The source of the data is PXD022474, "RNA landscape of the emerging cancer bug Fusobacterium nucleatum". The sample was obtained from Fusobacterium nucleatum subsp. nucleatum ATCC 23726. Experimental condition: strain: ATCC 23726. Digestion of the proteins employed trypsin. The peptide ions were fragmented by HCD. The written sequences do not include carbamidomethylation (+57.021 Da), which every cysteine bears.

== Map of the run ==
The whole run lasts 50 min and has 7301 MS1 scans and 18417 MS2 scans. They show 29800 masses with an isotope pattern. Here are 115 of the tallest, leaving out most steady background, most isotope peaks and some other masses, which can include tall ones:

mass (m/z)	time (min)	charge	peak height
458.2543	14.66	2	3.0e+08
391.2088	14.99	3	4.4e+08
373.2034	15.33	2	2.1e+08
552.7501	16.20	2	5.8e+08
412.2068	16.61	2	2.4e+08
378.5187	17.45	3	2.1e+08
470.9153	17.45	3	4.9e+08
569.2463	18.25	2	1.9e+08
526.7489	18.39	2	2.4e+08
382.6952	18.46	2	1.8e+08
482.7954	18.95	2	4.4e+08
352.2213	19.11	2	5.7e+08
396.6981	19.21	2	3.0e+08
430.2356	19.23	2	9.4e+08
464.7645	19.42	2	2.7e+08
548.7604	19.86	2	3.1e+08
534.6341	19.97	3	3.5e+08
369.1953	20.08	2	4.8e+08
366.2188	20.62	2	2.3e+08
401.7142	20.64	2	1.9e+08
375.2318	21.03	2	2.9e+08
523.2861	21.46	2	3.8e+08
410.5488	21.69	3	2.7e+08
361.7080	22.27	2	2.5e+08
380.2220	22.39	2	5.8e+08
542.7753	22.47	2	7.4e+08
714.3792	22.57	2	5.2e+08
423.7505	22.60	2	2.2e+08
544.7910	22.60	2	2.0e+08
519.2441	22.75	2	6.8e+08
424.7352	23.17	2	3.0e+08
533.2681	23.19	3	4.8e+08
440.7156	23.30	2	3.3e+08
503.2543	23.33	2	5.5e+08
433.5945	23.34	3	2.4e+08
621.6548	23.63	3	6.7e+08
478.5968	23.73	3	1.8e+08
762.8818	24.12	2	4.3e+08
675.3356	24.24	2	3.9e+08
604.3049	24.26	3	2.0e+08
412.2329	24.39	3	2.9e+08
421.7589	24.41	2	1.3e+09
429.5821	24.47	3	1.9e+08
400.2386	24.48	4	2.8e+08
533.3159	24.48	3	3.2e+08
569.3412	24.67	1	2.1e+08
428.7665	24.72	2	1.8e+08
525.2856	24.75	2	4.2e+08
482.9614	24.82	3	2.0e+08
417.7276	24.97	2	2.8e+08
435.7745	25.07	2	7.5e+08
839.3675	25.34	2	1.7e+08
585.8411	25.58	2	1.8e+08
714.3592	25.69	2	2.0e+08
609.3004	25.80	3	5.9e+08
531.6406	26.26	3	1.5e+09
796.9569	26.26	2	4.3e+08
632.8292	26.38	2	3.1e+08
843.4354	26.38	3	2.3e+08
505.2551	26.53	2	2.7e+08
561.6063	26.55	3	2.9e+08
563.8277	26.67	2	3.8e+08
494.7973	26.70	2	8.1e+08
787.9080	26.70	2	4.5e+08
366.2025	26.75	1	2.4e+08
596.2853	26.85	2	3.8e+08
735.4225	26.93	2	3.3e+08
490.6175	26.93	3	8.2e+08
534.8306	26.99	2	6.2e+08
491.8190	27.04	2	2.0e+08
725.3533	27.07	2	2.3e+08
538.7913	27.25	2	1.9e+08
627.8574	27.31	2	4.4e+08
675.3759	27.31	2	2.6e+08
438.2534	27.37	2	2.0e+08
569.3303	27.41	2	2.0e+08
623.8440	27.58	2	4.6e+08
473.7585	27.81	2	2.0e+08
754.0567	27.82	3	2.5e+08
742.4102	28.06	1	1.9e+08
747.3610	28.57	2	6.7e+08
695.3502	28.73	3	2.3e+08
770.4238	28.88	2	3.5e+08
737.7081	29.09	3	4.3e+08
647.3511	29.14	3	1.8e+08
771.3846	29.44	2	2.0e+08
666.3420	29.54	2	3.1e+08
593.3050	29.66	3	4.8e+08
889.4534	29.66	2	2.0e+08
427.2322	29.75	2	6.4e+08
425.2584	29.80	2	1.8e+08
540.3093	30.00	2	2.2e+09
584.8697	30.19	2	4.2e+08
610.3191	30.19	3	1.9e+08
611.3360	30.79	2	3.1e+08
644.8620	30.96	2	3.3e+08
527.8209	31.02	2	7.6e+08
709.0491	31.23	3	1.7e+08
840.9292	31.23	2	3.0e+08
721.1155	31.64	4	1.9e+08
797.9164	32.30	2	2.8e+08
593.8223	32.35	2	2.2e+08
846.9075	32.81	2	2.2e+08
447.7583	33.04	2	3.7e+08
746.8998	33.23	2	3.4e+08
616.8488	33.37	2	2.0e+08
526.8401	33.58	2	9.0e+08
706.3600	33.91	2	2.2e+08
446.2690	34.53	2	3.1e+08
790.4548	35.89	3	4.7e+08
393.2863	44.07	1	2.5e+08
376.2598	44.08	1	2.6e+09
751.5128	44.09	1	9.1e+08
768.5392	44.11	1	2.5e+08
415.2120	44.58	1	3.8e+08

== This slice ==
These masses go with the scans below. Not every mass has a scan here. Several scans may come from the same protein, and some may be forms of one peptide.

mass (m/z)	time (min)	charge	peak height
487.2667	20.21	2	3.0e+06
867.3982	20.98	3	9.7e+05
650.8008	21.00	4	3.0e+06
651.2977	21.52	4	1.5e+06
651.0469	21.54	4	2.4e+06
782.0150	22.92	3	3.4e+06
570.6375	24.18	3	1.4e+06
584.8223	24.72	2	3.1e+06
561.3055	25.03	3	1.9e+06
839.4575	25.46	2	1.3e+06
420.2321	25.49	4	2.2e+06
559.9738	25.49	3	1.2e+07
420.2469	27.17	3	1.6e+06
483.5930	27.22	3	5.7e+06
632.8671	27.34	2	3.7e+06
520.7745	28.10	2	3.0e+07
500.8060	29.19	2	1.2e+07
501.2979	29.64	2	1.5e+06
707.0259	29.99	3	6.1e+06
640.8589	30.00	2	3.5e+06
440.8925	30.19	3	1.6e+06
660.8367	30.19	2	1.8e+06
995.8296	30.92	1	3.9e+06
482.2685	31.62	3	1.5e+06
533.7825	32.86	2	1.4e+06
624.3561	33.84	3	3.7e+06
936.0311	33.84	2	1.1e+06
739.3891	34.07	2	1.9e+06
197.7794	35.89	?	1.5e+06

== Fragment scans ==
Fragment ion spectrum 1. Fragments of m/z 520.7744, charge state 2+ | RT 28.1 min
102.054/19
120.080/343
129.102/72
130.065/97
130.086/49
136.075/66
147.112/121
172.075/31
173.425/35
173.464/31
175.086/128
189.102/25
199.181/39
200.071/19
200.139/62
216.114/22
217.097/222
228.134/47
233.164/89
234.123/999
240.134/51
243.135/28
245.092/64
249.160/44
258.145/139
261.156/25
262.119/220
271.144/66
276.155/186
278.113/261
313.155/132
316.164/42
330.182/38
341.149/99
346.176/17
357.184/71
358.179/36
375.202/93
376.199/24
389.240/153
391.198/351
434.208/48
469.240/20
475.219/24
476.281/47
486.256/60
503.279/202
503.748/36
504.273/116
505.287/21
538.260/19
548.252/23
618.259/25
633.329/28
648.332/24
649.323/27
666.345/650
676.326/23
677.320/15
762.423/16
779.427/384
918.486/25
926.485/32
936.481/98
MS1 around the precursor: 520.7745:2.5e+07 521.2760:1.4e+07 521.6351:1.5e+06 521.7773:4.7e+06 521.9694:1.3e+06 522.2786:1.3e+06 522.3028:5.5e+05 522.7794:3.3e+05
Matched peaks:
102.054,imm(E)
120.080,imm(F)
129.102,y1-H2O+
130.086,y1-NH3+
136.075,imm(Y)
147.112,y1+
200.139,internal-NI-CO
228.134,internal-NI
234.123,a2+
243.135,y4-H2O++
245.092,b2-NH3+
258.145,y2-H2O+
262.119,b2+
276.155,y2+
278.113,internal-YN
358.179,b3-NH3+
375.202,b3+
389.240,y3+
391.198,internal-IYN
486.256,y4-NH3+
503.279,y4+
538.260,b4+
648.332,y5-H2O+
649.323,y5-NH3+
666.345,y5+
779.427,y6+
926.485,y7+
Best hit: NFIYNIEK (99%)
From: Uncharacterized protein (HMPREF0397_0003, D5R9W8)

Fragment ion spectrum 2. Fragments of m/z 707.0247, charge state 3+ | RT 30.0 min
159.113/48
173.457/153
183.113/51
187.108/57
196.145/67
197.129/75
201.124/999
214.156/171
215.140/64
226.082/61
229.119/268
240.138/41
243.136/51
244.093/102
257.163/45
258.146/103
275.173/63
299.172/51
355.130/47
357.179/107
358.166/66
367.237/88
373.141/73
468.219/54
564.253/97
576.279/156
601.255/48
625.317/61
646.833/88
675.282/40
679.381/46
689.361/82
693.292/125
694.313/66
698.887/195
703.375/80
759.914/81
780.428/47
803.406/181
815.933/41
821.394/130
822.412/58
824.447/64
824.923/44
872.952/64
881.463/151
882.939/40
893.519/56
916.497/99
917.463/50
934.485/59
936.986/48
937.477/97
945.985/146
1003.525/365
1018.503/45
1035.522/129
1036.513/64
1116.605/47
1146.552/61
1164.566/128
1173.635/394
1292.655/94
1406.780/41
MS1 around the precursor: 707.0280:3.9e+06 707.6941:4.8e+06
Matched peaks:
197.129,internal-TL-H2O
201.124,a2+
215.140,internal-TL
226.082,internal-EN-H2O
229.119,b2+
243.136,internal-LE
244.093,internal-EN
257.163,y2-H2O+
258.146,y2-NH3+
275.173,y2+
355.130,internal-ENE-H2O
357.179,internal-LEN
358.166,b3+
373.141,internal-ENE
564.253,y4+
601.255,b5+
646.833,y10++
675.282,y5-H2O+
693.292,y5+
703.375,y11++
759.914,y12++
815.933,y13-NH3++
821.394,y6+
824.447,y13++
872.952,y14-NH3++
881.463,y14++
917.463,y7-NH3+
934.485,y7+
936.986,y15-H2O++
937.477,y15-NH3++
945.985,y15++
1018.503,y8-NH3+
1035.522,y8+
1146.552,y9-H2O+
1164.566,y9+
1292.655,y10+
Best hit: DLENELLKETLKECEQK (99%)
From: Uncharacterized protein (HMPREF0397_0003, D5R9W8)

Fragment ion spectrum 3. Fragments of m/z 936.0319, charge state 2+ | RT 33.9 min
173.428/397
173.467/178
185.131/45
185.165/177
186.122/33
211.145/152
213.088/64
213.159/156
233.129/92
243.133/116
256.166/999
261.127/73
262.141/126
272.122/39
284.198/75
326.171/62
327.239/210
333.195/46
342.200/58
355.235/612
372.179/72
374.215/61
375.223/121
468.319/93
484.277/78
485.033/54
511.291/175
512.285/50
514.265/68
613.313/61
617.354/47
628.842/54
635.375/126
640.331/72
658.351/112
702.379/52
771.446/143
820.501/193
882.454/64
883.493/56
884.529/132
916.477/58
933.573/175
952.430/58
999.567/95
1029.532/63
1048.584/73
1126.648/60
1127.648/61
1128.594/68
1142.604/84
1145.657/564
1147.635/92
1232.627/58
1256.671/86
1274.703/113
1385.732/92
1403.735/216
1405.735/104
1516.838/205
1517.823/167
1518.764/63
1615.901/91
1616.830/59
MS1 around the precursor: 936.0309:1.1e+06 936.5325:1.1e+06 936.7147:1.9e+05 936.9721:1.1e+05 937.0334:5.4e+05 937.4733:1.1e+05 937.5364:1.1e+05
Matched peaks:
185.131,internal-AI
185.165,internal-IV-CO
186.122,internal-GK
213.088,internal-PD
213.159,internal-IV
243.133,internal-IE
256.166,b3+
262.141,y2+
284.198,internal-AIV
326.171,internal-PDL
327.239,a4+
333.195,internal-GKF
342.200,internal-VIE
355.235,b4+
372.179,internal-IEE
375.223,y3+
468.319,b5+
511.291,internal-PDLGK
617.354,y5-H2O+
628.842,y11-H2O++
635.375,y5+
702.379,y12++
820.501,y7+
933.573,y8+
1048.584,y9+
1127.648,y10-H2O+
1145.657,y10+
1256.671,y11-H2O+
1274.703,y11+
1385.732,y12-H2O+
1403.735,y12+
1516.838,y13+
1615.901,y14+
Best hit: AAIVIEEPDLGKFILDK (99%)
From: Uncharacterized protein (HMPREF0397_0003, D5R9W8)

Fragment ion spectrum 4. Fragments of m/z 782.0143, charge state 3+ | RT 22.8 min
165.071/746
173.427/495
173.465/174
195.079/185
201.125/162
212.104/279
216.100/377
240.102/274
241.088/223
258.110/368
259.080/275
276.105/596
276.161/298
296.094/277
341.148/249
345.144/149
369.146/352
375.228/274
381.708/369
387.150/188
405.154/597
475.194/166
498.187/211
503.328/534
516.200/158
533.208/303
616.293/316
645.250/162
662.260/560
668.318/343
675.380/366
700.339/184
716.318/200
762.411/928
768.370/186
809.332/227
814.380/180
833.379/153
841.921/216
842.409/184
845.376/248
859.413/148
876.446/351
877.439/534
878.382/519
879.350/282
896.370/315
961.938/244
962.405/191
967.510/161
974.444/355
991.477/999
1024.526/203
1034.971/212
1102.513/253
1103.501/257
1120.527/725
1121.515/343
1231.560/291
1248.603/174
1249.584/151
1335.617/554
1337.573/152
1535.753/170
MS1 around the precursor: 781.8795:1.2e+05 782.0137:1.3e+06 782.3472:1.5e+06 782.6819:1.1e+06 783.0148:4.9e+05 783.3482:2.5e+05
Matched peaks:
201.125,internal-SL
212.104,b2-CH4SO+
216.100,internal-SQ
240.102,internal-QE-H2O
258.110,internal-QE
259.080,b2-NH3+
276.105,b2+
276.161,y2+
341.148,b3-CH4SO+
345.144,internal-SQE
375.228,y3+
381.708,y7++
405.154,b3+
503.328,y4+
533.208,b4+
616.293,y11-NH3++
662.260,b5+
668.318,y12++
675.380,y6+
762.411,y7+
768.370,y14++
809.332,b6+
841.921,y15++
859.413,y8-H2O+
877.439,y8+
896.370,b7+
961.938,y17-NH3++
974.444,y9-NH3+
991.477,y9+
1034.971,y18++
1102.513,y10-H2O+
1103.501,y10-NH3+
1120.527,y10+
1231.560,y11-NH3+
1248.603,y11+
1335.617,y12+
1535.753,y14+
Best hit: M(+15.99)QEQEFSLSQENN(+0.98)SGDKVEK (80%); or M(+15.99)QEQEFSLSQEN(+0.98)NSGDKVEK (15%)
From: Uncharacterized protein (HMPREF0397_0003, D5R9W8)

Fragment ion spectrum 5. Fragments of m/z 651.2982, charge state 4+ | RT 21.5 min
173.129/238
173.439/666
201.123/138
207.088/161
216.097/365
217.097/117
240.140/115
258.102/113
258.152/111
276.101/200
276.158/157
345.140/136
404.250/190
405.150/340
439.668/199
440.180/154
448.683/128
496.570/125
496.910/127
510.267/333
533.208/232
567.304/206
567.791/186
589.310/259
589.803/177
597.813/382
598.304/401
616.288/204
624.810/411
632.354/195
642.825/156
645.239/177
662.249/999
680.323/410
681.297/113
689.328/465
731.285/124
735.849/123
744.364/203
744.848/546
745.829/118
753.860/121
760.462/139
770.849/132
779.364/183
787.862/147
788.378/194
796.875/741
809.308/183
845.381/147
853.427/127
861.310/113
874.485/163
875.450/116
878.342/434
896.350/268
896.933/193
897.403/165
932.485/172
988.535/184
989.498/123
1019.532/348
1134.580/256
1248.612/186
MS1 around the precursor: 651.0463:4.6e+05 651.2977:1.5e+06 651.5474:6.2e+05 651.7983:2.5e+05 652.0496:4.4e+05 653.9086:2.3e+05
Matched peaks:
173.129,internal-SL-CO
201.123,internal-SL
216.097,internal-SQ
276.101,b2+
276.158,y2+
345.140,internal-SQE
404.250,y3+
405.150,b3+
510.267,y9++
533.208,b4+
567.791,y10++
616.288,y11-NH3++
624.810,y11++
632.354,y5+
662.249,b5+
680.323,y12-H2O++
689.328,y12++
744.364,y13-H2O++
744.848,y13-NH3++
760.462,y6+
787.862,y14-H2O++
796.875,y14++
809.308,b6+
853.427,y15++
878.342,b7-H2O+
896.350,b7+
896.933,y16++
1019.532,y9+
1134.580,y10+
1248.612,y11+
Best hit: M(+15.99)QEQEFSLSQENN(+0.98)SGDKVEKEK picked at isotope +1 (80%); or M(+15.99)QEQEFSLSQEN(+0.98)NSGDKVEKEK picked at isotope +1 (10%)
From: Uncharacterized protein (HMPREF0397_0003, D5R9W8)

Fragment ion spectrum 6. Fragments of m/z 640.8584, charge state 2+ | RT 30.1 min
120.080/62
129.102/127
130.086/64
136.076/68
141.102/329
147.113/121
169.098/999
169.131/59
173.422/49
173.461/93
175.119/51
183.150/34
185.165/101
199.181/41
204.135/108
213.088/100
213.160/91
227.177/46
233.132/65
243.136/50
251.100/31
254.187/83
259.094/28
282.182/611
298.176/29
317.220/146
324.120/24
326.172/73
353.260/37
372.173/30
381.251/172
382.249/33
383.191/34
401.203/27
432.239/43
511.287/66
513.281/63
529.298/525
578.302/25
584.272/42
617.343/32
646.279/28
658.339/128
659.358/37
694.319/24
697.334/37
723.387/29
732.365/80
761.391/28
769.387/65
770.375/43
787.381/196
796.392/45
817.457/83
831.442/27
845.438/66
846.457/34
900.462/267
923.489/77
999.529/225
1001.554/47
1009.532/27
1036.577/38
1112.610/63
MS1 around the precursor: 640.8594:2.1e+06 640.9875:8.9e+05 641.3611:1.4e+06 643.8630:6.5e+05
Matched peaks:
129.102,y1-H2O+
130.086,y1-NH3+
141.102,a2+
147.113,y1+
169.098,b2+
185.165,internal-IV-CO
204.135,y2+
213.088,internal-PD
213.160,internal-IV
243.136,internal-IE
254.187,a3+
259.094,internal-EE
282.182,b3+
317.220,y3+
326.172,internal-PDL
372.173,internal-IEE
381.251,b4+
383.191,internal-PDLG
432.239,y4+
511.287,y5-H2O+
529.298,y5+
658.339,y6+
769.387,y7-H2O+
787.381,y7+
900.462,y8+
999.529,y9+
1112.610,y10+
Best hit: (+26.02)-AAIVIEEPDLGK (85%)
From: Uncharacterized protein (HMPREF0397_0003, D5R9W8)

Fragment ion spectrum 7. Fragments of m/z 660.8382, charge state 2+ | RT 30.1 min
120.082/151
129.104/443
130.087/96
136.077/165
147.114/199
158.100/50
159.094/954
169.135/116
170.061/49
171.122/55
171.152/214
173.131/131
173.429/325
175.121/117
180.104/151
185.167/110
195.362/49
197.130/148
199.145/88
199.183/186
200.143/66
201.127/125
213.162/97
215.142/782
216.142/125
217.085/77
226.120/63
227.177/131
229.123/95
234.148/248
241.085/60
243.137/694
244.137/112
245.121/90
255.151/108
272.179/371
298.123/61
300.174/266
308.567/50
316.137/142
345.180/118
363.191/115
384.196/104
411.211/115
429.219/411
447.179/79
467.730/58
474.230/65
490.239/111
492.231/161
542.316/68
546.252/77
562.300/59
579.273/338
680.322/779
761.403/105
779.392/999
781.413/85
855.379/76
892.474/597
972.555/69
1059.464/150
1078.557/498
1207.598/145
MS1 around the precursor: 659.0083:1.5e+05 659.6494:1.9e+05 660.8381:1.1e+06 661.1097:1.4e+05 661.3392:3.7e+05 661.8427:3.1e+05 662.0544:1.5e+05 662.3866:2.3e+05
Matched peaks:
129.104,y1-H2O+
130.087,y1-NH3+
147.114,y1+
159.094,imm(W)
173.131,internal-VT-CO
185.167,internal-LV-CO
201.127,internal-VT
213.162,internal-LV
215.142,a2+
217.085,internal-SE
234.148,y2+
243.137,b2+
272.179,internal-WL-CO
300.174,internal-WL
345.180,y3-H2O+
363.191,y3+
411.211,b3-H2O+
429.219,b3+
447.179,internal-TSEE
474.230,y4-H2O+
492.231,y4+
579.273,y5+
680.322,y6+
779.392,y7+
892.474,y8+
1078.557,y9+
1207.598,y10+
Best hit: IEWLVTSEESK (99%)
From: Uncharacterized protein (HMPREF0397_0003, D5R9W8)

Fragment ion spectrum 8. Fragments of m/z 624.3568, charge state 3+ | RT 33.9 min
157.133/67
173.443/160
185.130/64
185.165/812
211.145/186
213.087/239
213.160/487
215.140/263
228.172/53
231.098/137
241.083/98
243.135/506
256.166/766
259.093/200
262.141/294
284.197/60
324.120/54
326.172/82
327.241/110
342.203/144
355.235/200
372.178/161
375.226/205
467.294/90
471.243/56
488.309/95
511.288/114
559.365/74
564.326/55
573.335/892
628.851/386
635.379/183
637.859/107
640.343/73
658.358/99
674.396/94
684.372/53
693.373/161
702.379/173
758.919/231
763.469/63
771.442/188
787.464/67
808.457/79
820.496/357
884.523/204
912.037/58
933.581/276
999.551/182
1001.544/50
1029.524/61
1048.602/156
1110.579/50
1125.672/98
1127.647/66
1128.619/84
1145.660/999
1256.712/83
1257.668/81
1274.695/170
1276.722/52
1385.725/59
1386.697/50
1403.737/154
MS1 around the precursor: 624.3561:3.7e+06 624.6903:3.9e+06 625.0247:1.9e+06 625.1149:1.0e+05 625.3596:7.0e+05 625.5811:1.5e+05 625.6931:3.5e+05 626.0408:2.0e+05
Same neutral mass as scan 3, in a different charge state and at about the same time. The peaks in common include scan 3's y5+, y7+, y8+, y9+, y10+, y11+, y12+ and y12++.
Matched peaks:
157.133,internal-AI-CO
185.130,internal-AI
185.165,internal-IV-CO
213.087,internal-PD
213.160,internal-IV
215.140,internal-IE-CO
228.172,a3+
231.098,internal-EE-CO
241.083,internal-EE-H2O
243.135,internal-IE
256.166,b3+
259.093,internal-EE
262.141,y2+
284.197,internal-AIV
326.172,internal-PDL
327.241,a4+
342.203,internal-VIE
355.235,b4+
372.178,internal-IEE
375.226,y3+
467.294,y8++
488.309,y4+
511.288,internal-PDLGK
564.326,y10-H2O++
573.335,y10++
628.851,y11-H2O++
635.379,y5+
637.859,y11++
658.358,internal-PDLGKF
693.373,y12-H2O++
702.379,y12++
758.919,y13++
763.469,y6+
808.457,y14++
820.496,y7+
933.581,y8+
1048.602,y9+
1127.647,y10-H2O+
1145.660,y10+
1257.668,y11-NH3+
1274.695,y11+
1385.725,y12-H2O+
1403.737,y12+
Best hit: AAIVIEEPDLGKFILDK (99%)
From: Uncharacterized protein (HMPREF0397_0003, D5R9W8)

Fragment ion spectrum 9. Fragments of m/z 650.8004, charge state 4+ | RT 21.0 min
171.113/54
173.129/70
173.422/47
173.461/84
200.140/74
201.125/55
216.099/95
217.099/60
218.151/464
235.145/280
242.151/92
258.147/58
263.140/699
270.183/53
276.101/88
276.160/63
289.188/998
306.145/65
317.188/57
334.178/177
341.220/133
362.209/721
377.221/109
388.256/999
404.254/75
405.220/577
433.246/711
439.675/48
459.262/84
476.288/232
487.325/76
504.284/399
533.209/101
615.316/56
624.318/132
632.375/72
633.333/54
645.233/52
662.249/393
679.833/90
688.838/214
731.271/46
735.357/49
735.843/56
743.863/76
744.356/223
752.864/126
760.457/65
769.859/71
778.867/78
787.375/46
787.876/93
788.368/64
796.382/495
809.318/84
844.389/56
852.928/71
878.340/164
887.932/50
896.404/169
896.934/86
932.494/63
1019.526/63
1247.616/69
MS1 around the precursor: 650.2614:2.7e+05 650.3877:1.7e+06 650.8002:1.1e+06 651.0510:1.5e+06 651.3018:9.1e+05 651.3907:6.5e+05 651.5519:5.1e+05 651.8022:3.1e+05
Matched peaks:
258.147,y2-H2O+
276.101,b2+
276.160,y2+
404.254,y3+
533.209,b4+
615.316,y11-H2O++
624.318,y11++
662.249,b5+
679.833,y12-H2O++
688.838,y12++
743.863,y13-H2O++
744.356,y13-NH3++
752.864,y13++
760.457,y6+
787.375,y14-H2O++
787.876,y14-NH3++
796.382,y14++
809.318,b6+
852.928,y15++
878.340,b7-H2O+
887.932,y16-NH3++
932.494,y8+
1019.526,y9+
1247.616,y11+
Best hit: M(+15.99)QEQEFSLSQENNSGDKVEKEK (99%)
From: Uncharacterized protein (HMPREF0397_0003, D5R9W8)

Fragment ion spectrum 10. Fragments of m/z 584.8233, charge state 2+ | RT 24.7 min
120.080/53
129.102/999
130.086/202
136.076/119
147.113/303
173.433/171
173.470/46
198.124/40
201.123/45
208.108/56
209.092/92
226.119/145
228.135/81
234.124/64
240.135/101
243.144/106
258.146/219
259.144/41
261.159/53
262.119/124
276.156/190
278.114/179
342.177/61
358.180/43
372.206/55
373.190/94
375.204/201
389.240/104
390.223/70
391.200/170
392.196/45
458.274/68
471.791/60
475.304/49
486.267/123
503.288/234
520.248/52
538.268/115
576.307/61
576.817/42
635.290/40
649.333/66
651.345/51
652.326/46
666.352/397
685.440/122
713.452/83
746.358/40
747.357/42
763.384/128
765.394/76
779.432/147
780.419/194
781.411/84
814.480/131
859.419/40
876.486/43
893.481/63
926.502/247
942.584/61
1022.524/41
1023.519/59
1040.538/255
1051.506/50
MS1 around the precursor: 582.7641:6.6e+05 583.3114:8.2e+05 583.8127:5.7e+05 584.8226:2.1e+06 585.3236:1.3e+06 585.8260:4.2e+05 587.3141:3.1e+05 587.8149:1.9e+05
Relative to scan 1, this peptide measures about 128.10 Da heavier. Recurring here: that scan's y1+, y2+, y3+, y6+ and y7+. Shifted by that mass: scan 1's b3+ to 503.288 (b4+ here), b4+ to 666.352 (b5+ here).
Matched peaks:
120.080,imm(F)
129.102,y1-H2O+
130.086,y1-NH3+
136.076,imm(Y)
147.113,y1+
226.119,b2-NH3+
228.135,internal-NI
234.124,internal-NF-CO
243.144,b2+
258.146,y2-H2O+
261.159,internal-FI
262.119,internal-NF
276.156,y2+
278.114,internal-YN
372.206,b3-H2O+
373.190,b3-NH3+
375.204,internal-NFI
389.240,y3+
390.223,y6++
391.200,internal-IYN
475.304,a4+
486.267,b4-NH3+
503.288,b4+
538.268,internal-NFIY
576.307,prec-NH3++
649.333,b5-NH3+
666.352,b5+
763.384,b6-NH3+
779.432,y6+
780.419,b6+
893.481,b7+
926.502,y7+
1022.524,b8+
1023.519,y8-NH3+
1040.538,y8+
Best hit: KNFIYNIEK (99%)
From: Uncharacterized protein (HMPREF0397_0003, D5R9W8)

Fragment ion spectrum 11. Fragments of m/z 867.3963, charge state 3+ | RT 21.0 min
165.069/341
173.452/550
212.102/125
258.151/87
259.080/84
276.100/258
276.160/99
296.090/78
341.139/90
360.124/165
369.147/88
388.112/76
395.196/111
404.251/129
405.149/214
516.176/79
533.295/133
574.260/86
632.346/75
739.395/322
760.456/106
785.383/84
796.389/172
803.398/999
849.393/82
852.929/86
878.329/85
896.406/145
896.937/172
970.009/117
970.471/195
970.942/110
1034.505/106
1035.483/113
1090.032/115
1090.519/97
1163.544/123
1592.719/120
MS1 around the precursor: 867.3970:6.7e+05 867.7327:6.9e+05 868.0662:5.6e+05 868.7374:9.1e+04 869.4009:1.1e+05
Same neutral mass as scan 9, at another charge and at about the same time. Shared peaks include scan 9's b2+, y2+, y3+, y6+, y14++ and y15++.
Matched peaks:
212.102,b2-CH4SO+
258.151,y2-H2O+
259.080,b2-NH3+
276.100,b2+
276.160,y2+
388.112,b3-NH3+
404.251,y3+
405.149,b3+
516.176,b4-NH3+
533.295,y4+
760.456,y6+
796.389,y14++
852.929,y15++
878.329,b7-H2O+
1034.505,y18++
1090.032,y19-NH3++
Best hit: M(+15.99)QEQEFSLSQENNSGDKVEKEK (90%)
From: Uncharacterized protein (HMPREF0397_0003, D5R9W8)

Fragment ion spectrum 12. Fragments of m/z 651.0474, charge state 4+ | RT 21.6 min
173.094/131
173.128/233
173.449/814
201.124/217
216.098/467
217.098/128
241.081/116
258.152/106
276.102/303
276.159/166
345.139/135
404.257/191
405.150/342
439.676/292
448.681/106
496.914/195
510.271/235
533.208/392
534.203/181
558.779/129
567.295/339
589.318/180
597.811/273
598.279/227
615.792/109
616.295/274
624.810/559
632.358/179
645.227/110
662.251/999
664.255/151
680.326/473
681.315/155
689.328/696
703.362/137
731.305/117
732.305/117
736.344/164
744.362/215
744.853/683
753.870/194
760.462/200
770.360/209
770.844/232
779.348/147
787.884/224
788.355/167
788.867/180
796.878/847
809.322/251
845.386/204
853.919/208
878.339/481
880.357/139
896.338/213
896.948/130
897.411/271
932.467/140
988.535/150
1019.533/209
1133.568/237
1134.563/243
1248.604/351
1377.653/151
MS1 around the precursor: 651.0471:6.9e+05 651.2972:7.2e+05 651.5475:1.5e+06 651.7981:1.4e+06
Relative to scan 9, this peptide measures about 0.99 Da heavier. Shared peaks include scan 9's b2+, b4+, b5+, b6+, y2+, y3+, y6+ and y9+. Shifted by that mass, divided by the ion's charge: that scan's y11+ to 1248.604, y11++ to 624.810, y12++ to 689.328, y14++ to 796.878.
Matched peaks:
173.128,internal-SL-CO
201.124,internal-SL
216.098,internal-SQ
276.102,b2+
276.159,y2+
345.139,internal-SQE
404.257,y3+
405.150,b3+
510.271,y9++
533.208,b4+
558.779,y10-NH3++
567.295,y10++
598.279,y16+++
615.792,y11-H2O++
616.295,y11-NH3++
624.810,y11++
632.358,y5+
645.227,b5-NH3+
662.251,b5+
680.326,y12-H2O++
689.328,y12++
744.362,y13-H2O++
744.853,y13-NH3++
760.462,y6+
788.355,y14-NH3++
796.878,y14++
809.322,b6+
878.339,b7-H2O+
896.338,b7+
896.948,y16++
1019.533,y9+
1133.568,y10+
1134.563,y10+ isotope
1248.604,y11+
1377.653,y12+
Best hit: M(+15.99)QEQEFSLSQEN(+0.98)NSGDKVEKEK (75%); or M(+15.99)QEQEFSLSQENN(+0.98)SGDKVEKEK (25%)
From: Uncharacterized protein (HMPREF0397_0003, D5R9W8)

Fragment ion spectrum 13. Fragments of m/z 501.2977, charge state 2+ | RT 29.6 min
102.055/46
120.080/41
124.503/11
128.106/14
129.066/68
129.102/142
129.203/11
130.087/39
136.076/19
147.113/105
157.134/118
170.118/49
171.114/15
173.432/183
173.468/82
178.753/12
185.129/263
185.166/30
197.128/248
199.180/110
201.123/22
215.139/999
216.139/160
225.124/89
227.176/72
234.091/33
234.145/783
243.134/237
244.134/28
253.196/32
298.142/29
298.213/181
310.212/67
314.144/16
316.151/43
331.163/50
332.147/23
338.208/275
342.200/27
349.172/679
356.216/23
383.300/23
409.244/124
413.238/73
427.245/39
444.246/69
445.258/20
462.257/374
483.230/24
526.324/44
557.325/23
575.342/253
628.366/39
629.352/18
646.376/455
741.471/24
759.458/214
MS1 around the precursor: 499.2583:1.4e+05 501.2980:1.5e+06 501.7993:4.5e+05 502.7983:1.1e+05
Matched peaks:
102.055,a1+
129.102,y1-H2O+
130.087,y1-NH3+
147.113,y1+
157.134,internal-IA-CO
185.129,internal-IA
199.180,internal-II-CO
215.139,a2+
225.124,b2-H2O+
227.176,internal-II
234.145,y2+
243.134,b2+
298.142,internal-IN(+0.98)S-H2O
298.213,internal-IIA
316.151,internal-IN(+0.98)S
331.163,y3-H2O+
332.147,y3-NH3+
338.208,b3-H2O+
342.200,internal-LIN(+0.98)
349.172,y3+
356.216,b3+
409.244,b4-H2O+
413.238,internal-ALIN(+0.98)
444.246,y4-H2O+
462.257,y4+
557.325,y5-H2O+
575.342,y5+
628.366,y6-H2O+
629.352,y6-NH3+
646.376,y6+
759.458,y7+
Best hit: EIIALIN(+0.98)SK (99%)
From: Uncharacterized protein (HMPREF0397_0003, D5R9W8)

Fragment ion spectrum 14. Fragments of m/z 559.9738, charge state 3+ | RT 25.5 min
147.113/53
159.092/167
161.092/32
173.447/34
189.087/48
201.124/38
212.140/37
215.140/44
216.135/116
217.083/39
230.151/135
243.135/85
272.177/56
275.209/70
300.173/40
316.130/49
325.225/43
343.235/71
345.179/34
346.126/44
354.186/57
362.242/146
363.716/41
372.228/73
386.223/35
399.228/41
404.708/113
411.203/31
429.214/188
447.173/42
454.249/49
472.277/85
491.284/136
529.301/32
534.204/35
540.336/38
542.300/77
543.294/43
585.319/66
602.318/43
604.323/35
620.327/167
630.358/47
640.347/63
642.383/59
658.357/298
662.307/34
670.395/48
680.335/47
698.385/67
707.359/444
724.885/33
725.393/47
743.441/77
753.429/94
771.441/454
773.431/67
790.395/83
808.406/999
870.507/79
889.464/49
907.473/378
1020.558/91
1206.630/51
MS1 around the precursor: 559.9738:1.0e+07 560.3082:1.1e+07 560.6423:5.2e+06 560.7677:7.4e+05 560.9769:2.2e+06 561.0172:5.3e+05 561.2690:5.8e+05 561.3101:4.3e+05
Matched peaks:
147.113,y1+
159.092,imm(W)
161.092,internal-TS-CO
189.087,internal-TS
201.124,internal-VT
212.140,b2-H2O+
215.140,internal-IE-CO
216.135,internal-SK
217.083,internal-SE
230.151,b2+
243.135,internal-IE
272.177,internal-WL-CO
275.209,y2+
300.173,internal-WL
316.130,internal-EW
325.225,b3-H2O+
343.235,b3+
345.179,y6-H2O++
346.126,internal-SEE
354.186,y6++
362.242,y3+
386.223,b6++
404.708,y7++
411.203,internal-IEW-H2O
429.214,internal-IEW
447.173,internal-TSEE
472.277,b4+
491.284,y4+
542.300,internal-IEWL
585.319,b10-H2O++
602.318,y5-H2O+
620.327,y5+
630.358,a5+
640.347,b5-H2O+
658.357,b5+
707.359,y6+
724.885,y12++
753.429,b6-H2O+
771.441,b6+
790.395,y7-H2O+
808.406,y7+
870.507,b7+
889.464,y8-H2O+
907.473,y8+
1020.558,y9+
1206.630,y10+
Best hit: TKIEWLVTSEESKK (99%)
From: Uncharacterized protein (HMPREF0397_0003, D5R9W8)

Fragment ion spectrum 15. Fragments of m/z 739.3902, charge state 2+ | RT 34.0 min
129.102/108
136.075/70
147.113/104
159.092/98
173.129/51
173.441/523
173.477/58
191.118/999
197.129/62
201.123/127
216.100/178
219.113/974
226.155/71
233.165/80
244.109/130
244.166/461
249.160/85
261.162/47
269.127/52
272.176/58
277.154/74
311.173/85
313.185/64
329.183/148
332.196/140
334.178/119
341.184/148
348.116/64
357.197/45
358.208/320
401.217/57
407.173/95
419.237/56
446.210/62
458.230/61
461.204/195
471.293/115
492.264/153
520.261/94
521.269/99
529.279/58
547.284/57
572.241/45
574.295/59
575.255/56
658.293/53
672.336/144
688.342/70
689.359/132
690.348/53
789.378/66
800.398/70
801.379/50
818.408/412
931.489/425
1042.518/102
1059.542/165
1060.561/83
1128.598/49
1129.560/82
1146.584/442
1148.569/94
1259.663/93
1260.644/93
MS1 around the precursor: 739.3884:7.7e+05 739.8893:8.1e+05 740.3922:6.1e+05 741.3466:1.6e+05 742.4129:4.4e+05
Matched peaks:
129.102,y1-H2O+
147.113,y1+
159.092,imm(W)
173.129,internal-LS-CO
191.118,a2+
201.123,internal-LS
216.100,internal-SQ
219.113,b2+
226.155,y2-H2O+
233.165,internal-FL-CO
244.166,y2+
261.162,internal-FL
311.173,internal-LSQ-H2O
329.183,internal-LSQ
332.196,b3+
341.184,y3-NH3+
358.208,y3+
401.217,b4-H2O+
419.237,b4+
461.204,internal-IEW(+31.99)
471.293,y4+
521.269,y8-H2O++
529.279,b5-H2O+
547.284,b5+
672.336,y5-NH3+
689.359,y5+
800.398,y6-H2O+
801.379,y6-NH3+
818.408,y6+
931.489,y7+
1042.518,y8-NH3+
1059.542,y8+
1129.560,y9-NH3+
1146.584,y9+
1259.663,y10+
Best hit: AFLSQIEW(+31.99)LNPK (90%)
From: Uncharacterized protein (HMPREF0397_0003, D5R9W8)

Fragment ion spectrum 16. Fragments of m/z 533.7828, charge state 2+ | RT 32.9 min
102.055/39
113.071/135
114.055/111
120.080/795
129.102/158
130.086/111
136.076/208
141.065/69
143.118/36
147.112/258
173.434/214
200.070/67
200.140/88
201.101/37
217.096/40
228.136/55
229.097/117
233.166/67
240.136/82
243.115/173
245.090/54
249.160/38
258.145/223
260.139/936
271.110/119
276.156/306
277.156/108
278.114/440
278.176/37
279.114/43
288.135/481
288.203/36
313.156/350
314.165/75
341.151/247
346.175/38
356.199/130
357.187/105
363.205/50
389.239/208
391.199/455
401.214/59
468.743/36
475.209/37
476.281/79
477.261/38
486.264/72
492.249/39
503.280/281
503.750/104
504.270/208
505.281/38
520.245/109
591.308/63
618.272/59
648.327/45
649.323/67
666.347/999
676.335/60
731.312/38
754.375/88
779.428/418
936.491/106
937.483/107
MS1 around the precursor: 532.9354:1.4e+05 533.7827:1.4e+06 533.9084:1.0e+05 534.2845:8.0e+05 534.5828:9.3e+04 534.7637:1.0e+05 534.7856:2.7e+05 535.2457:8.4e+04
Compared with scan 1, this peptide measures about 26.02 Da heavier. The peaks in common include scan 1's y1+, y2+, y3+, y4+, y5+ and y6+. Moved by the same mass: scan 1's b2+ to 288.135, b3+ to 401.214.
Matched peaks:
102.055,imm(E)
113.071,a1+
120.080,imm(F)
129.102,y1-H2O+
130.086,y1-NH3+
136.076,imm(Y)
141.065,b1+
147.112,y1+
249.160,internal-IY-CO
258.145,y2-H2O+
260.139,a2+
271.110,b2-NH3+
276.156,y2+
277.156,internal-IY
278.114,internal-YN
288.135,b2+
389.239,y3+
391.199,internal-IYN
401.214,b3+
486.264,y4-NH3+
503.280,y4+
648.327,y5-H2O+
649.323,y5-NH3+
666.347,y5+
779.428,y6+
Best hit: (+26.02)-NFIYNIEK (85%)
From: Uncharacterized protein (HMPREF0397_0003, D5R9W8)

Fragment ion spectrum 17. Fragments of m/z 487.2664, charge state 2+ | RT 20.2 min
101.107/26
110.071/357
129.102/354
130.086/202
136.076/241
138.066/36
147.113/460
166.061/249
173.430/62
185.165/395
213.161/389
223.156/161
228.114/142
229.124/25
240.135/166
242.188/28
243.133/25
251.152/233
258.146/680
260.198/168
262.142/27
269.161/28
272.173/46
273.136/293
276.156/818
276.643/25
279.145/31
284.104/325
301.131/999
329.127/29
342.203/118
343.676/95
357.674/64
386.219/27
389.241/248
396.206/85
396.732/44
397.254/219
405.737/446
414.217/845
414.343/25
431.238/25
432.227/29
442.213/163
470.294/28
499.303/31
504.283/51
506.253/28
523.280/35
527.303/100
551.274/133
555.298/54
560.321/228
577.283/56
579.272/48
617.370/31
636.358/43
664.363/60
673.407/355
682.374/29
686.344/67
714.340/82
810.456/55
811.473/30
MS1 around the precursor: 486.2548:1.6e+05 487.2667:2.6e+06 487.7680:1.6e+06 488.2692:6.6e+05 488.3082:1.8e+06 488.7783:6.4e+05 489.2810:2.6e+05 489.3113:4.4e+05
Matched peaks:
101.107,imm(K)
110.071,imm(H)
129.102,y1-H2O+
130.086,y1-NH3+
136.076,imm(Y)
147.113,y1+
223.156,internal-HI-CO
242.188,y2-H2O+
251.152,internal-HI
260.198,y2+
273.136,a2+
301.131,b2+
357.674,b5++
386.219,a3+
396.206,b3-H2O+
397.254,y3+
405.737,y6++
414.217,b3+
527.303,internal-IYHL
551.274,internal-HIYH
560.321,y4+
577.283,b4+
673.407,y5+
686.344,a5+
714.340,b5+
Best hit: YHIYHLK (99%)
From: Uncharacterized protein (HMPREF0397_0003, D5R9W8)

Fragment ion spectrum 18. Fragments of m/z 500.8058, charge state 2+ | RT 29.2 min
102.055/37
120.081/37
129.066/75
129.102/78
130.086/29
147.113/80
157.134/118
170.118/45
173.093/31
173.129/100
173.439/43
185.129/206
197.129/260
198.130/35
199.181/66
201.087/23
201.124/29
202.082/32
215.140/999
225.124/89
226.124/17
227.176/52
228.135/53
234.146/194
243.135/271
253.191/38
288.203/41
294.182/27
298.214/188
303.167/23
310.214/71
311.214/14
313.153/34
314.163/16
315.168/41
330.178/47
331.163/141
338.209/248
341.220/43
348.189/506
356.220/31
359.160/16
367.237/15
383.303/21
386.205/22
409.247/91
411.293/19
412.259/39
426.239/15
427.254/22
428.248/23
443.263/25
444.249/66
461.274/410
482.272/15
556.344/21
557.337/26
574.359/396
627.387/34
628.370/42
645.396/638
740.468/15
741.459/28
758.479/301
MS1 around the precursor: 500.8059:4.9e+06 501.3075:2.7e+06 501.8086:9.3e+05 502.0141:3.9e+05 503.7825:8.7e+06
Compared with scan 13, the neutral mass is about 0.98 Da lighter. Shared peaks include scan 13's b2+, b3+, y1+ and y2+. Shifted by that mass: scan 13's y3+ to 348.189, y4+ to 461.274, y5+ to 574.359, y6+ to 645.396, y7+ to 758.479.
Matched peaks:
102.055,a1+
129.102,y1-H2O+
130.086,y1-NH3+
147.113,y1+
157.134,internal-IA-CO
185.129,internal-IA
199.181,internal-II-CO
202.082,internal-NS
215.140,a2+
225.124,b2-H2O+
227.176,internal-II
228.135,internal-IN
234.146,y2+
243.135,b2+
298.214,internal-IIA
315.168,internal-INS
330.178,y3-H2O+
331.163,y3-NH3+
338.209,b3-H2O+
341.220,internal-LIN
348.189,y3+
356.220,b3+
409.247,b4-H2O+
412.259,internal-ALIN
427.254,b4+
443.263,y4-H2O+
444.249,y4-NH3+
461.274,y4+
556.344,y5-H2O+
557.337,y5-NH3+
574.359,y5+
627.387,y6-H2O+
628.370,y6-NH3+
645.396,y6+
740.468,y7-H2O+
741.459,y7-NH3+
758.479,y7+
Best hit: EIIALINSK (99%)
From: Uncharacterized protein (HMPREF0397_0003, D5R9W8)

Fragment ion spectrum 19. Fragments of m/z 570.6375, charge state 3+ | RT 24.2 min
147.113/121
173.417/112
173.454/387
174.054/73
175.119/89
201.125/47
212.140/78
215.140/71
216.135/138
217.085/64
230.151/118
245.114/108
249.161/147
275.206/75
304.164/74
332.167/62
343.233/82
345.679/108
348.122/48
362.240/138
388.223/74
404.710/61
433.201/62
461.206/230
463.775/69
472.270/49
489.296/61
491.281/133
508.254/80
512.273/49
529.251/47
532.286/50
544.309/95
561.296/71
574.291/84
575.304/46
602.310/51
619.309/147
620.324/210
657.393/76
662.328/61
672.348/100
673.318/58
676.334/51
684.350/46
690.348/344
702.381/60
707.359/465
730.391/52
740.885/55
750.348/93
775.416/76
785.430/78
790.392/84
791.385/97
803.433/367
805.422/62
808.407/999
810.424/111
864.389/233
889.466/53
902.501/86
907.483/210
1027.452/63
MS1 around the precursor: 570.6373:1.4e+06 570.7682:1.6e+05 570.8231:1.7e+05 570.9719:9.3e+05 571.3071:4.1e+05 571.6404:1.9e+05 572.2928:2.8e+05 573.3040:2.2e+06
Compared with scan 14, the neutral mass is about 31.99 Da heavier. Shared peaks include that scan's y2+, y3+, y4+, y5+, y6+, y7+, y7++ and y8+. Shifted by that mass, divided by the ion's charge: that scan's b5+ to 690.348, b6+ to 803.433, b7+ to 902.501, y12++ to 740.885.
Matched peaks:
147.113,y1+
201.125,internal-VT
212.140,b2-H2O+
216.135,internal-SK
217.085,internal-SE
230.151,b2+
275.206,y2+
343.233,b3+
345.679,b5++
348.122,internal-EW(+31.99)
362.240,y3+
404.710,y7++
461.206,internal-IEW(+31.99)
472.270,b4+
491.281,y4+
574.291,internal-IEW(+31.99)L
602.310,y5-H2O+
620.324,y5+
672.348,b5-H2O+
673.318,b5-NH3+
684.350,y11++
690.348,b5+
707.359,y6+
740.885,y12++
785.430,b6-H2O+
790.392,y7-H2O+
791.385,y7-NH3+
803.433,b6+
808.407,y7+
889.466,y8-H2O+
902.501,b7+
907.483,y8+
Best hit: TKIEW(+31.99)LVTSEESKK (90%)
From: Uncharacterized protein (HMPREF0397_0003, D5R9W8)

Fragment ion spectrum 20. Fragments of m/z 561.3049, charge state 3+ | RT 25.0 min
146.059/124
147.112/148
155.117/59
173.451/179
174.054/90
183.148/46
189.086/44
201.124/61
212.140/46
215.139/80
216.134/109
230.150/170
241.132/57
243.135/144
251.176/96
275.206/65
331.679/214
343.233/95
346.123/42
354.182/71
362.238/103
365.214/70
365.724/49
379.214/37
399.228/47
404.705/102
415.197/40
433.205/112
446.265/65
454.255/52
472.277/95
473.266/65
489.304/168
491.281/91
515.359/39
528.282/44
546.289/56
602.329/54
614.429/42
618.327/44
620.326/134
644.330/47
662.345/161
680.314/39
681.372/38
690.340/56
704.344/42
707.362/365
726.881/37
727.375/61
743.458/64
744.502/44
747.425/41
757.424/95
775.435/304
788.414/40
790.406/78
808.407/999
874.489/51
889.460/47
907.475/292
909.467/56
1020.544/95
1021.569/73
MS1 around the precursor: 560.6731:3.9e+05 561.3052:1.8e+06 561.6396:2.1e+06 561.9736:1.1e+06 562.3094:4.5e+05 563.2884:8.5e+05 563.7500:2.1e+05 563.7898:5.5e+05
Relative to scan 14, the neutral mass is about 3.99 Da heavier. Shared peaks include scan 14's y4+, y5+, y6+, y6++, y7+, y7++, y8+ and y9+. Shifted by that mass, divided by the ion's charge: that scan's b5+ to 662.345, b6+ to 775.435, b7+ to 874.489, y12++ to 726.881.
Matched peaks:
147.112,y1+
189.086,internal-TS
201.124,internal-VT
212.140,b2-H2O+
215.139,internal-IE-CO
216.134,internal-SK
230.150,b2+
243.135,internal-IE
275.206,y2+
331.679,b5++
343.233,b3+
346.123,internal-SEE
354.182,y6++
362.238,y3+
379.214,b6-H2O++
404.705,y7++
415.197,internal-IEW(+3.99)-H2O
433.205,internal-IEW(+3.99)
472.277,b4+
473.266,y4-H2O+
491.281,y4+
546.289,internal-IEW(+3.99)L
620.326,y5+
644.330,b5-H2O+
662.345,b5+
690.340,y6-NH3+
704.344,b12++
707.362,y6+
726.881,y12++
757.424,b6-H2O+
775.435,b6+
790.406,y7-H2O+
808.407,y7+
874.489,b7+
889.460,y8-H2O+
907.475,y8+
1020.544,y9+
Best hit: TKIEW(+3.99)LVTSEESKK (90%)
From: Uncharacterized protein (HMPREF0397_0003, D5R9W8)

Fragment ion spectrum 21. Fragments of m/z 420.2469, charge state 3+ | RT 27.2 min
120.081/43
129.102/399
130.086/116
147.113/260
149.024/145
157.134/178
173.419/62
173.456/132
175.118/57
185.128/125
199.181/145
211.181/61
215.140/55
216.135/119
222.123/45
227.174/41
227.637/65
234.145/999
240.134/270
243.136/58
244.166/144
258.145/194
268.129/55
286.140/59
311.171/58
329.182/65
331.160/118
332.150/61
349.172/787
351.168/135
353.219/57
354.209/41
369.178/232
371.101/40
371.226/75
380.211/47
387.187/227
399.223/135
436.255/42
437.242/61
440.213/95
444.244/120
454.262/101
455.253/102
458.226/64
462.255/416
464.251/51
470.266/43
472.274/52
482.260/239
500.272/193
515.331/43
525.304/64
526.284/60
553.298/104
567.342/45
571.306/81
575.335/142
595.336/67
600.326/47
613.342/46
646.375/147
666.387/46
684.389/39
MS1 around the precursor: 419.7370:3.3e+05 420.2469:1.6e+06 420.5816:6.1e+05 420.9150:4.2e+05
Relative to scan 13, this peptide measures about 257.14 Da heavier. Shared peaks include that scan's y1+, y2+, y3+, y4+, y5+ and y6+. Moved by the same mass: scan 13's b2+ to 500.272 (b4+ here).
Matched peaks:
129.102,y1-H2O+
130.086,y1-NH3+
147.113,y1+
157.134,internal-IA-CO
185.128,internal-IA
199.181,internal-II-CO
215.140,internal-EI-CO
216.135,y2-H2O+
227.174,internal-II
234.145,y2+
240.134,b2-H2O+
243.136,internal-EI
258.145,b2+
331.160,y3-H2O+
349.172,y3+
369.178,b3-H2O+
371.226,y7-H2O++
387.187,b3+
444.244,y4-H2O+
462.255,y4+
472.274,a4+
482.260,b4-H2O+
500.272,b4+
575.335,y5+
646.375,y6+
666.387,b6-H2O+
684.389,b6+
Best hit: EKEIIALIN(+0.98)SK (99%)
From: Uncharacterized protein (HMPREF0397_0003, D5R9W8)

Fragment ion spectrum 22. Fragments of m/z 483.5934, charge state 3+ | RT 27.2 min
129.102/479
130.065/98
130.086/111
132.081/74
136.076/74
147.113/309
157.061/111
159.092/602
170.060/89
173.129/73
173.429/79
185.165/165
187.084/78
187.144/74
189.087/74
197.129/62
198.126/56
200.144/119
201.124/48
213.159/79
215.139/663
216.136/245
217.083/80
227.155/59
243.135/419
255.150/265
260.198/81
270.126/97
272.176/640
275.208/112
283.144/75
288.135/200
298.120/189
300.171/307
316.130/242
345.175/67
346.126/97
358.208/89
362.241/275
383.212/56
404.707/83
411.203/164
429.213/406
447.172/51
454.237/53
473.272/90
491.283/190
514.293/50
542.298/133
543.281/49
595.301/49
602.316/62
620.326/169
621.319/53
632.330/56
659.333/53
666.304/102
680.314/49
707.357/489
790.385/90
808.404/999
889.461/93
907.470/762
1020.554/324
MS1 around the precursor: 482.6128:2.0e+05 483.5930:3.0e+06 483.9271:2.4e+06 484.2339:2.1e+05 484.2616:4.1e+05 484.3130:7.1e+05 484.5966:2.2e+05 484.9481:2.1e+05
Compared with scan 7, this peptide measures about 128.10 Da heavier. Shared peaks include scan 7's b2+, b3+ and y1+. Shifted by that mass: that scan's y2+ to 362.241 (y3+ here), y3+ to 491.283 (y4+ here), y4+ to 620.326 (y5+ here), y5+ to 707.357 (y6+ here), y6+ to 808.404 (y7+ here).
Matched peaks:
129.102,y1-H2O+
130.086,y1-NH3+
147.113,y1+
159.092,imm(W)
173.129,internal-VT-CO
185.165,internal-LV-CO
189.087,internal-TS
198.126,internal-SK-H2O
201.124,internal-VT
213.159,internal-LV
215.139,a2+
216.136,internal-SK
217.083,internal-SE
243.135,b2+
272.176,internal-WL-CO
275.208,y2+
288.135,internal-EW-CO
298.120,internal-EW-H2O
300.171,internal-WL
316.130,internal-EW
345.175,y6-H2O++
346.126,internal-SEE
362.241,y3+
404.707,y7++
411.203,b3-H2O+
429.213,b3+
447.172,internal-TSEE
454.237,y8++
473.272,y4-H2O+
491.283,y4+
542.298,b4+
602.316,y5-H2O+
620.326,y5+
659.333,y11-H2O++
707.357,y6+
808.404,y7+
889.461,y8-H2O+
907.470,y8+
1020.554,y9+
Best hit: IEWLVTSEESKK (99%)
From: Uncharacterized protein (HMPREF0397_0003, D5R9W8)

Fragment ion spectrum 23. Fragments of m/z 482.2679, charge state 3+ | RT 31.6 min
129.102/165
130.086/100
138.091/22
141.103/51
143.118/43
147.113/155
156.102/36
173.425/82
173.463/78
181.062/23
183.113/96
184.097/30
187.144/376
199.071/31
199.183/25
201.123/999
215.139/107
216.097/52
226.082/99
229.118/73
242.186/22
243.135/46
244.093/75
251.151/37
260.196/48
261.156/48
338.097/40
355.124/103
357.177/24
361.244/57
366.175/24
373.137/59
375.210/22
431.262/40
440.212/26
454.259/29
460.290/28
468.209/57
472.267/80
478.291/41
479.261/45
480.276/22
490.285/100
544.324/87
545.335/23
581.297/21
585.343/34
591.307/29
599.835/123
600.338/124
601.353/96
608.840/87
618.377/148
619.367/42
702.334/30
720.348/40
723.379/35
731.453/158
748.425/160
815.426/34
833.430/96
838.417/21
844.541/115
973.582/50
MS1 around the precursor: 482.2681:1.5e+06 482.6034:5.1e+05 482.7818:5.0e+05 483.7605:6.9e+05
Compared with scan 2, this peptide measures about 674.27 Da lighter. Shared peaks include scan 2's b2+. Moved by the same mass, divided by the ion's charge: that scan's y8+ to 361.244 (y3+ here), y9+ to 490.285 (y4+ here), y10+ to 618.377 (y5+ here), y14++ to 544.324 (y9++ here), y15++ to 608.840 (y10++ here).
Matched peaks:
129.102,y1-H2O+
130.086,y1-NH3+
147.113,y1+
187.144,internal-TL-CO
201.123,a2+
215.139,internal-TL
216.097,internal-EN-CO
226.082,internal-EN-H2O
229.118,b2+
242.186,y2-H2O+
243.135,internal-LE
244.093,internal-EN
260.196,y2+
355.124,internal-ENE-H2O
357.177,internal-LEN
361.244,y3+
373.137,internal-ENE
472.267,y4-H2O+
478.291,y8-H2O++
490.285,y4+
544.324,y9++
599.835,y10-H2O++
600.338,y10-NH3++
601.353,y5-NH3+
608.840,y10++
618.377,y5+
731.453,y6+
844.541,y7+
973.582,y8+
Best hit: DLENELLKETLK (99%)
From: Uncharacterized protein (HMPREF0397_0003, D5R9W8)

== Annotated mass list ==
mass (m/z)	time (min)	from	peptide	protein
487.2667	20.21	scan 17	YHIYHLK	Uncharacterized protein (D5R9W8)
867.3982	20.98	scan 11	M(+15.99)QEQEFSLSQENNSGDKVEKEK	Uncharacterized protein (D5R9W8)
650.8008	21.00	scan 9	M(+15.99)QEQEFSLSQENNSGDKVEKEK	Uncharacterized protein (D5R9W8)
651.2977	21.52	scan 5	M(+15.99)QEQEFSLSQENN(+0.98)SGDKVEKEK picked at isotope +1 (uncertain)	Uncharacterized protein (D5R9W8)
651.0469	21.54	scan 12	M(+15.99)QEQEFSLSQEN(+0.98)NSGDKVEKEK (site uncertain)	Uncharacterized protein (D5R9W8)
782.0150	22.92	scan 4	M(+15.99)QEQEFSLSQENN(+0.98)SGDKVEK (site uncertain)	Uncharacterized protein (D5R9W8)
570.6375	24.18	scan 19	TKIEW(+31.99)LVTSEESKK	Uncharacterized protein (D5R9W8)
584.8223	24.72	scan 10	KNFIYNIEK	Uncharacterized protein (D5R9W8)
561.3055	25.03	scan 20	TKIEW(+3.99)LVTSEESKK	Uncharacterized protein (D5R9W8)
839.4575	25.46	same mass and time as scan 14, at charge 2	TKIEWLVTSEESKK	Uncharacterized protein (D5R9W8)
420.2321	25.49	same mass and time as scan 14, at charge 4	TKIEWLVTSEESKK	Uncharacterized protein (D5R9W8)
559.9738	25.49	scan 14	TKIEWLVTSEESKK	Uncharacterized protein (D5R9W8)
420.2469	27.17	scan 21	EKEIIALIN(+0.98)SK	Uncharacterized protein (D5R9W8)
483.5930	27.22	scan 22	IEWLVTSEESKK	Uncharacterized protein (D5R9W8)
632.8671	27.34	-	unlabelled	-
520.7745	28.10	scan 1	NFIYNIEK	Uncharacterized protein (D5R9W8)
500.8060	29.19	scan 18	EIIALINSK	Uncharacterized protein (D5R9W8)
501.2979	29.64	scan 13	EIIALIN(+0.98)SK	Uncharacterized protein (D5R9W8)
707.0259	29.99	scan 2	DLENELLKETLKECEQK	Uncharacterized protein (D5R9W8)
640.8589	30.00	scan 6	(+26.02)-AAIVIEEPDLGK	Uncharacterized protein (D5R9W8)
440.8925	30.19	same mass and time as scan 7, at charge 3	IEWLVTSEESK	Uncharacterized protein (D5R9W8)
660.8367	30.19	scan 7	IEWLVTSEESK	Uncharacterized protein (D5R9W8)
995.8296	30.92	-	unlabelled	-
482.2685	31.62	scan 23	DLENELLKETLK	Uncharacterized protein (D5R9W8)
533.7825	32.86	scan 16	(+26.02)-NFIYNIEK	Uncharacterized protein (D5R9W8)
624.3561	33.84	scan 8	AAIVIEEPDLGKFILDK	Uncharacterized protein (D5R9W8)
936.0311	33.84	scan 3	AAIVIEEPDLGKFILDK	Uncharacterized protein (D5R9W8)
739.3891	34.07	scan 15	AFLSQIEW(+31.99)LNPK	Uncharacterized protein (D5R9W8)
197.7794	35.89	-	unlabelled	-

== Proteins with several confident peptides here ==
- Scans 1, 2, 3, 4, 5, 6, 7, 8, 9, 10, 11, 12, 13, 14, 15, 16, 17, 18, 19, 20, 21, 22 and 23: 15 peptides of Uncharacterized protein (HMPREF0397_0003, D5R9W8). These scans cover residues 1-31, 68-96, 114-147 and 151-162 of its 329 residues.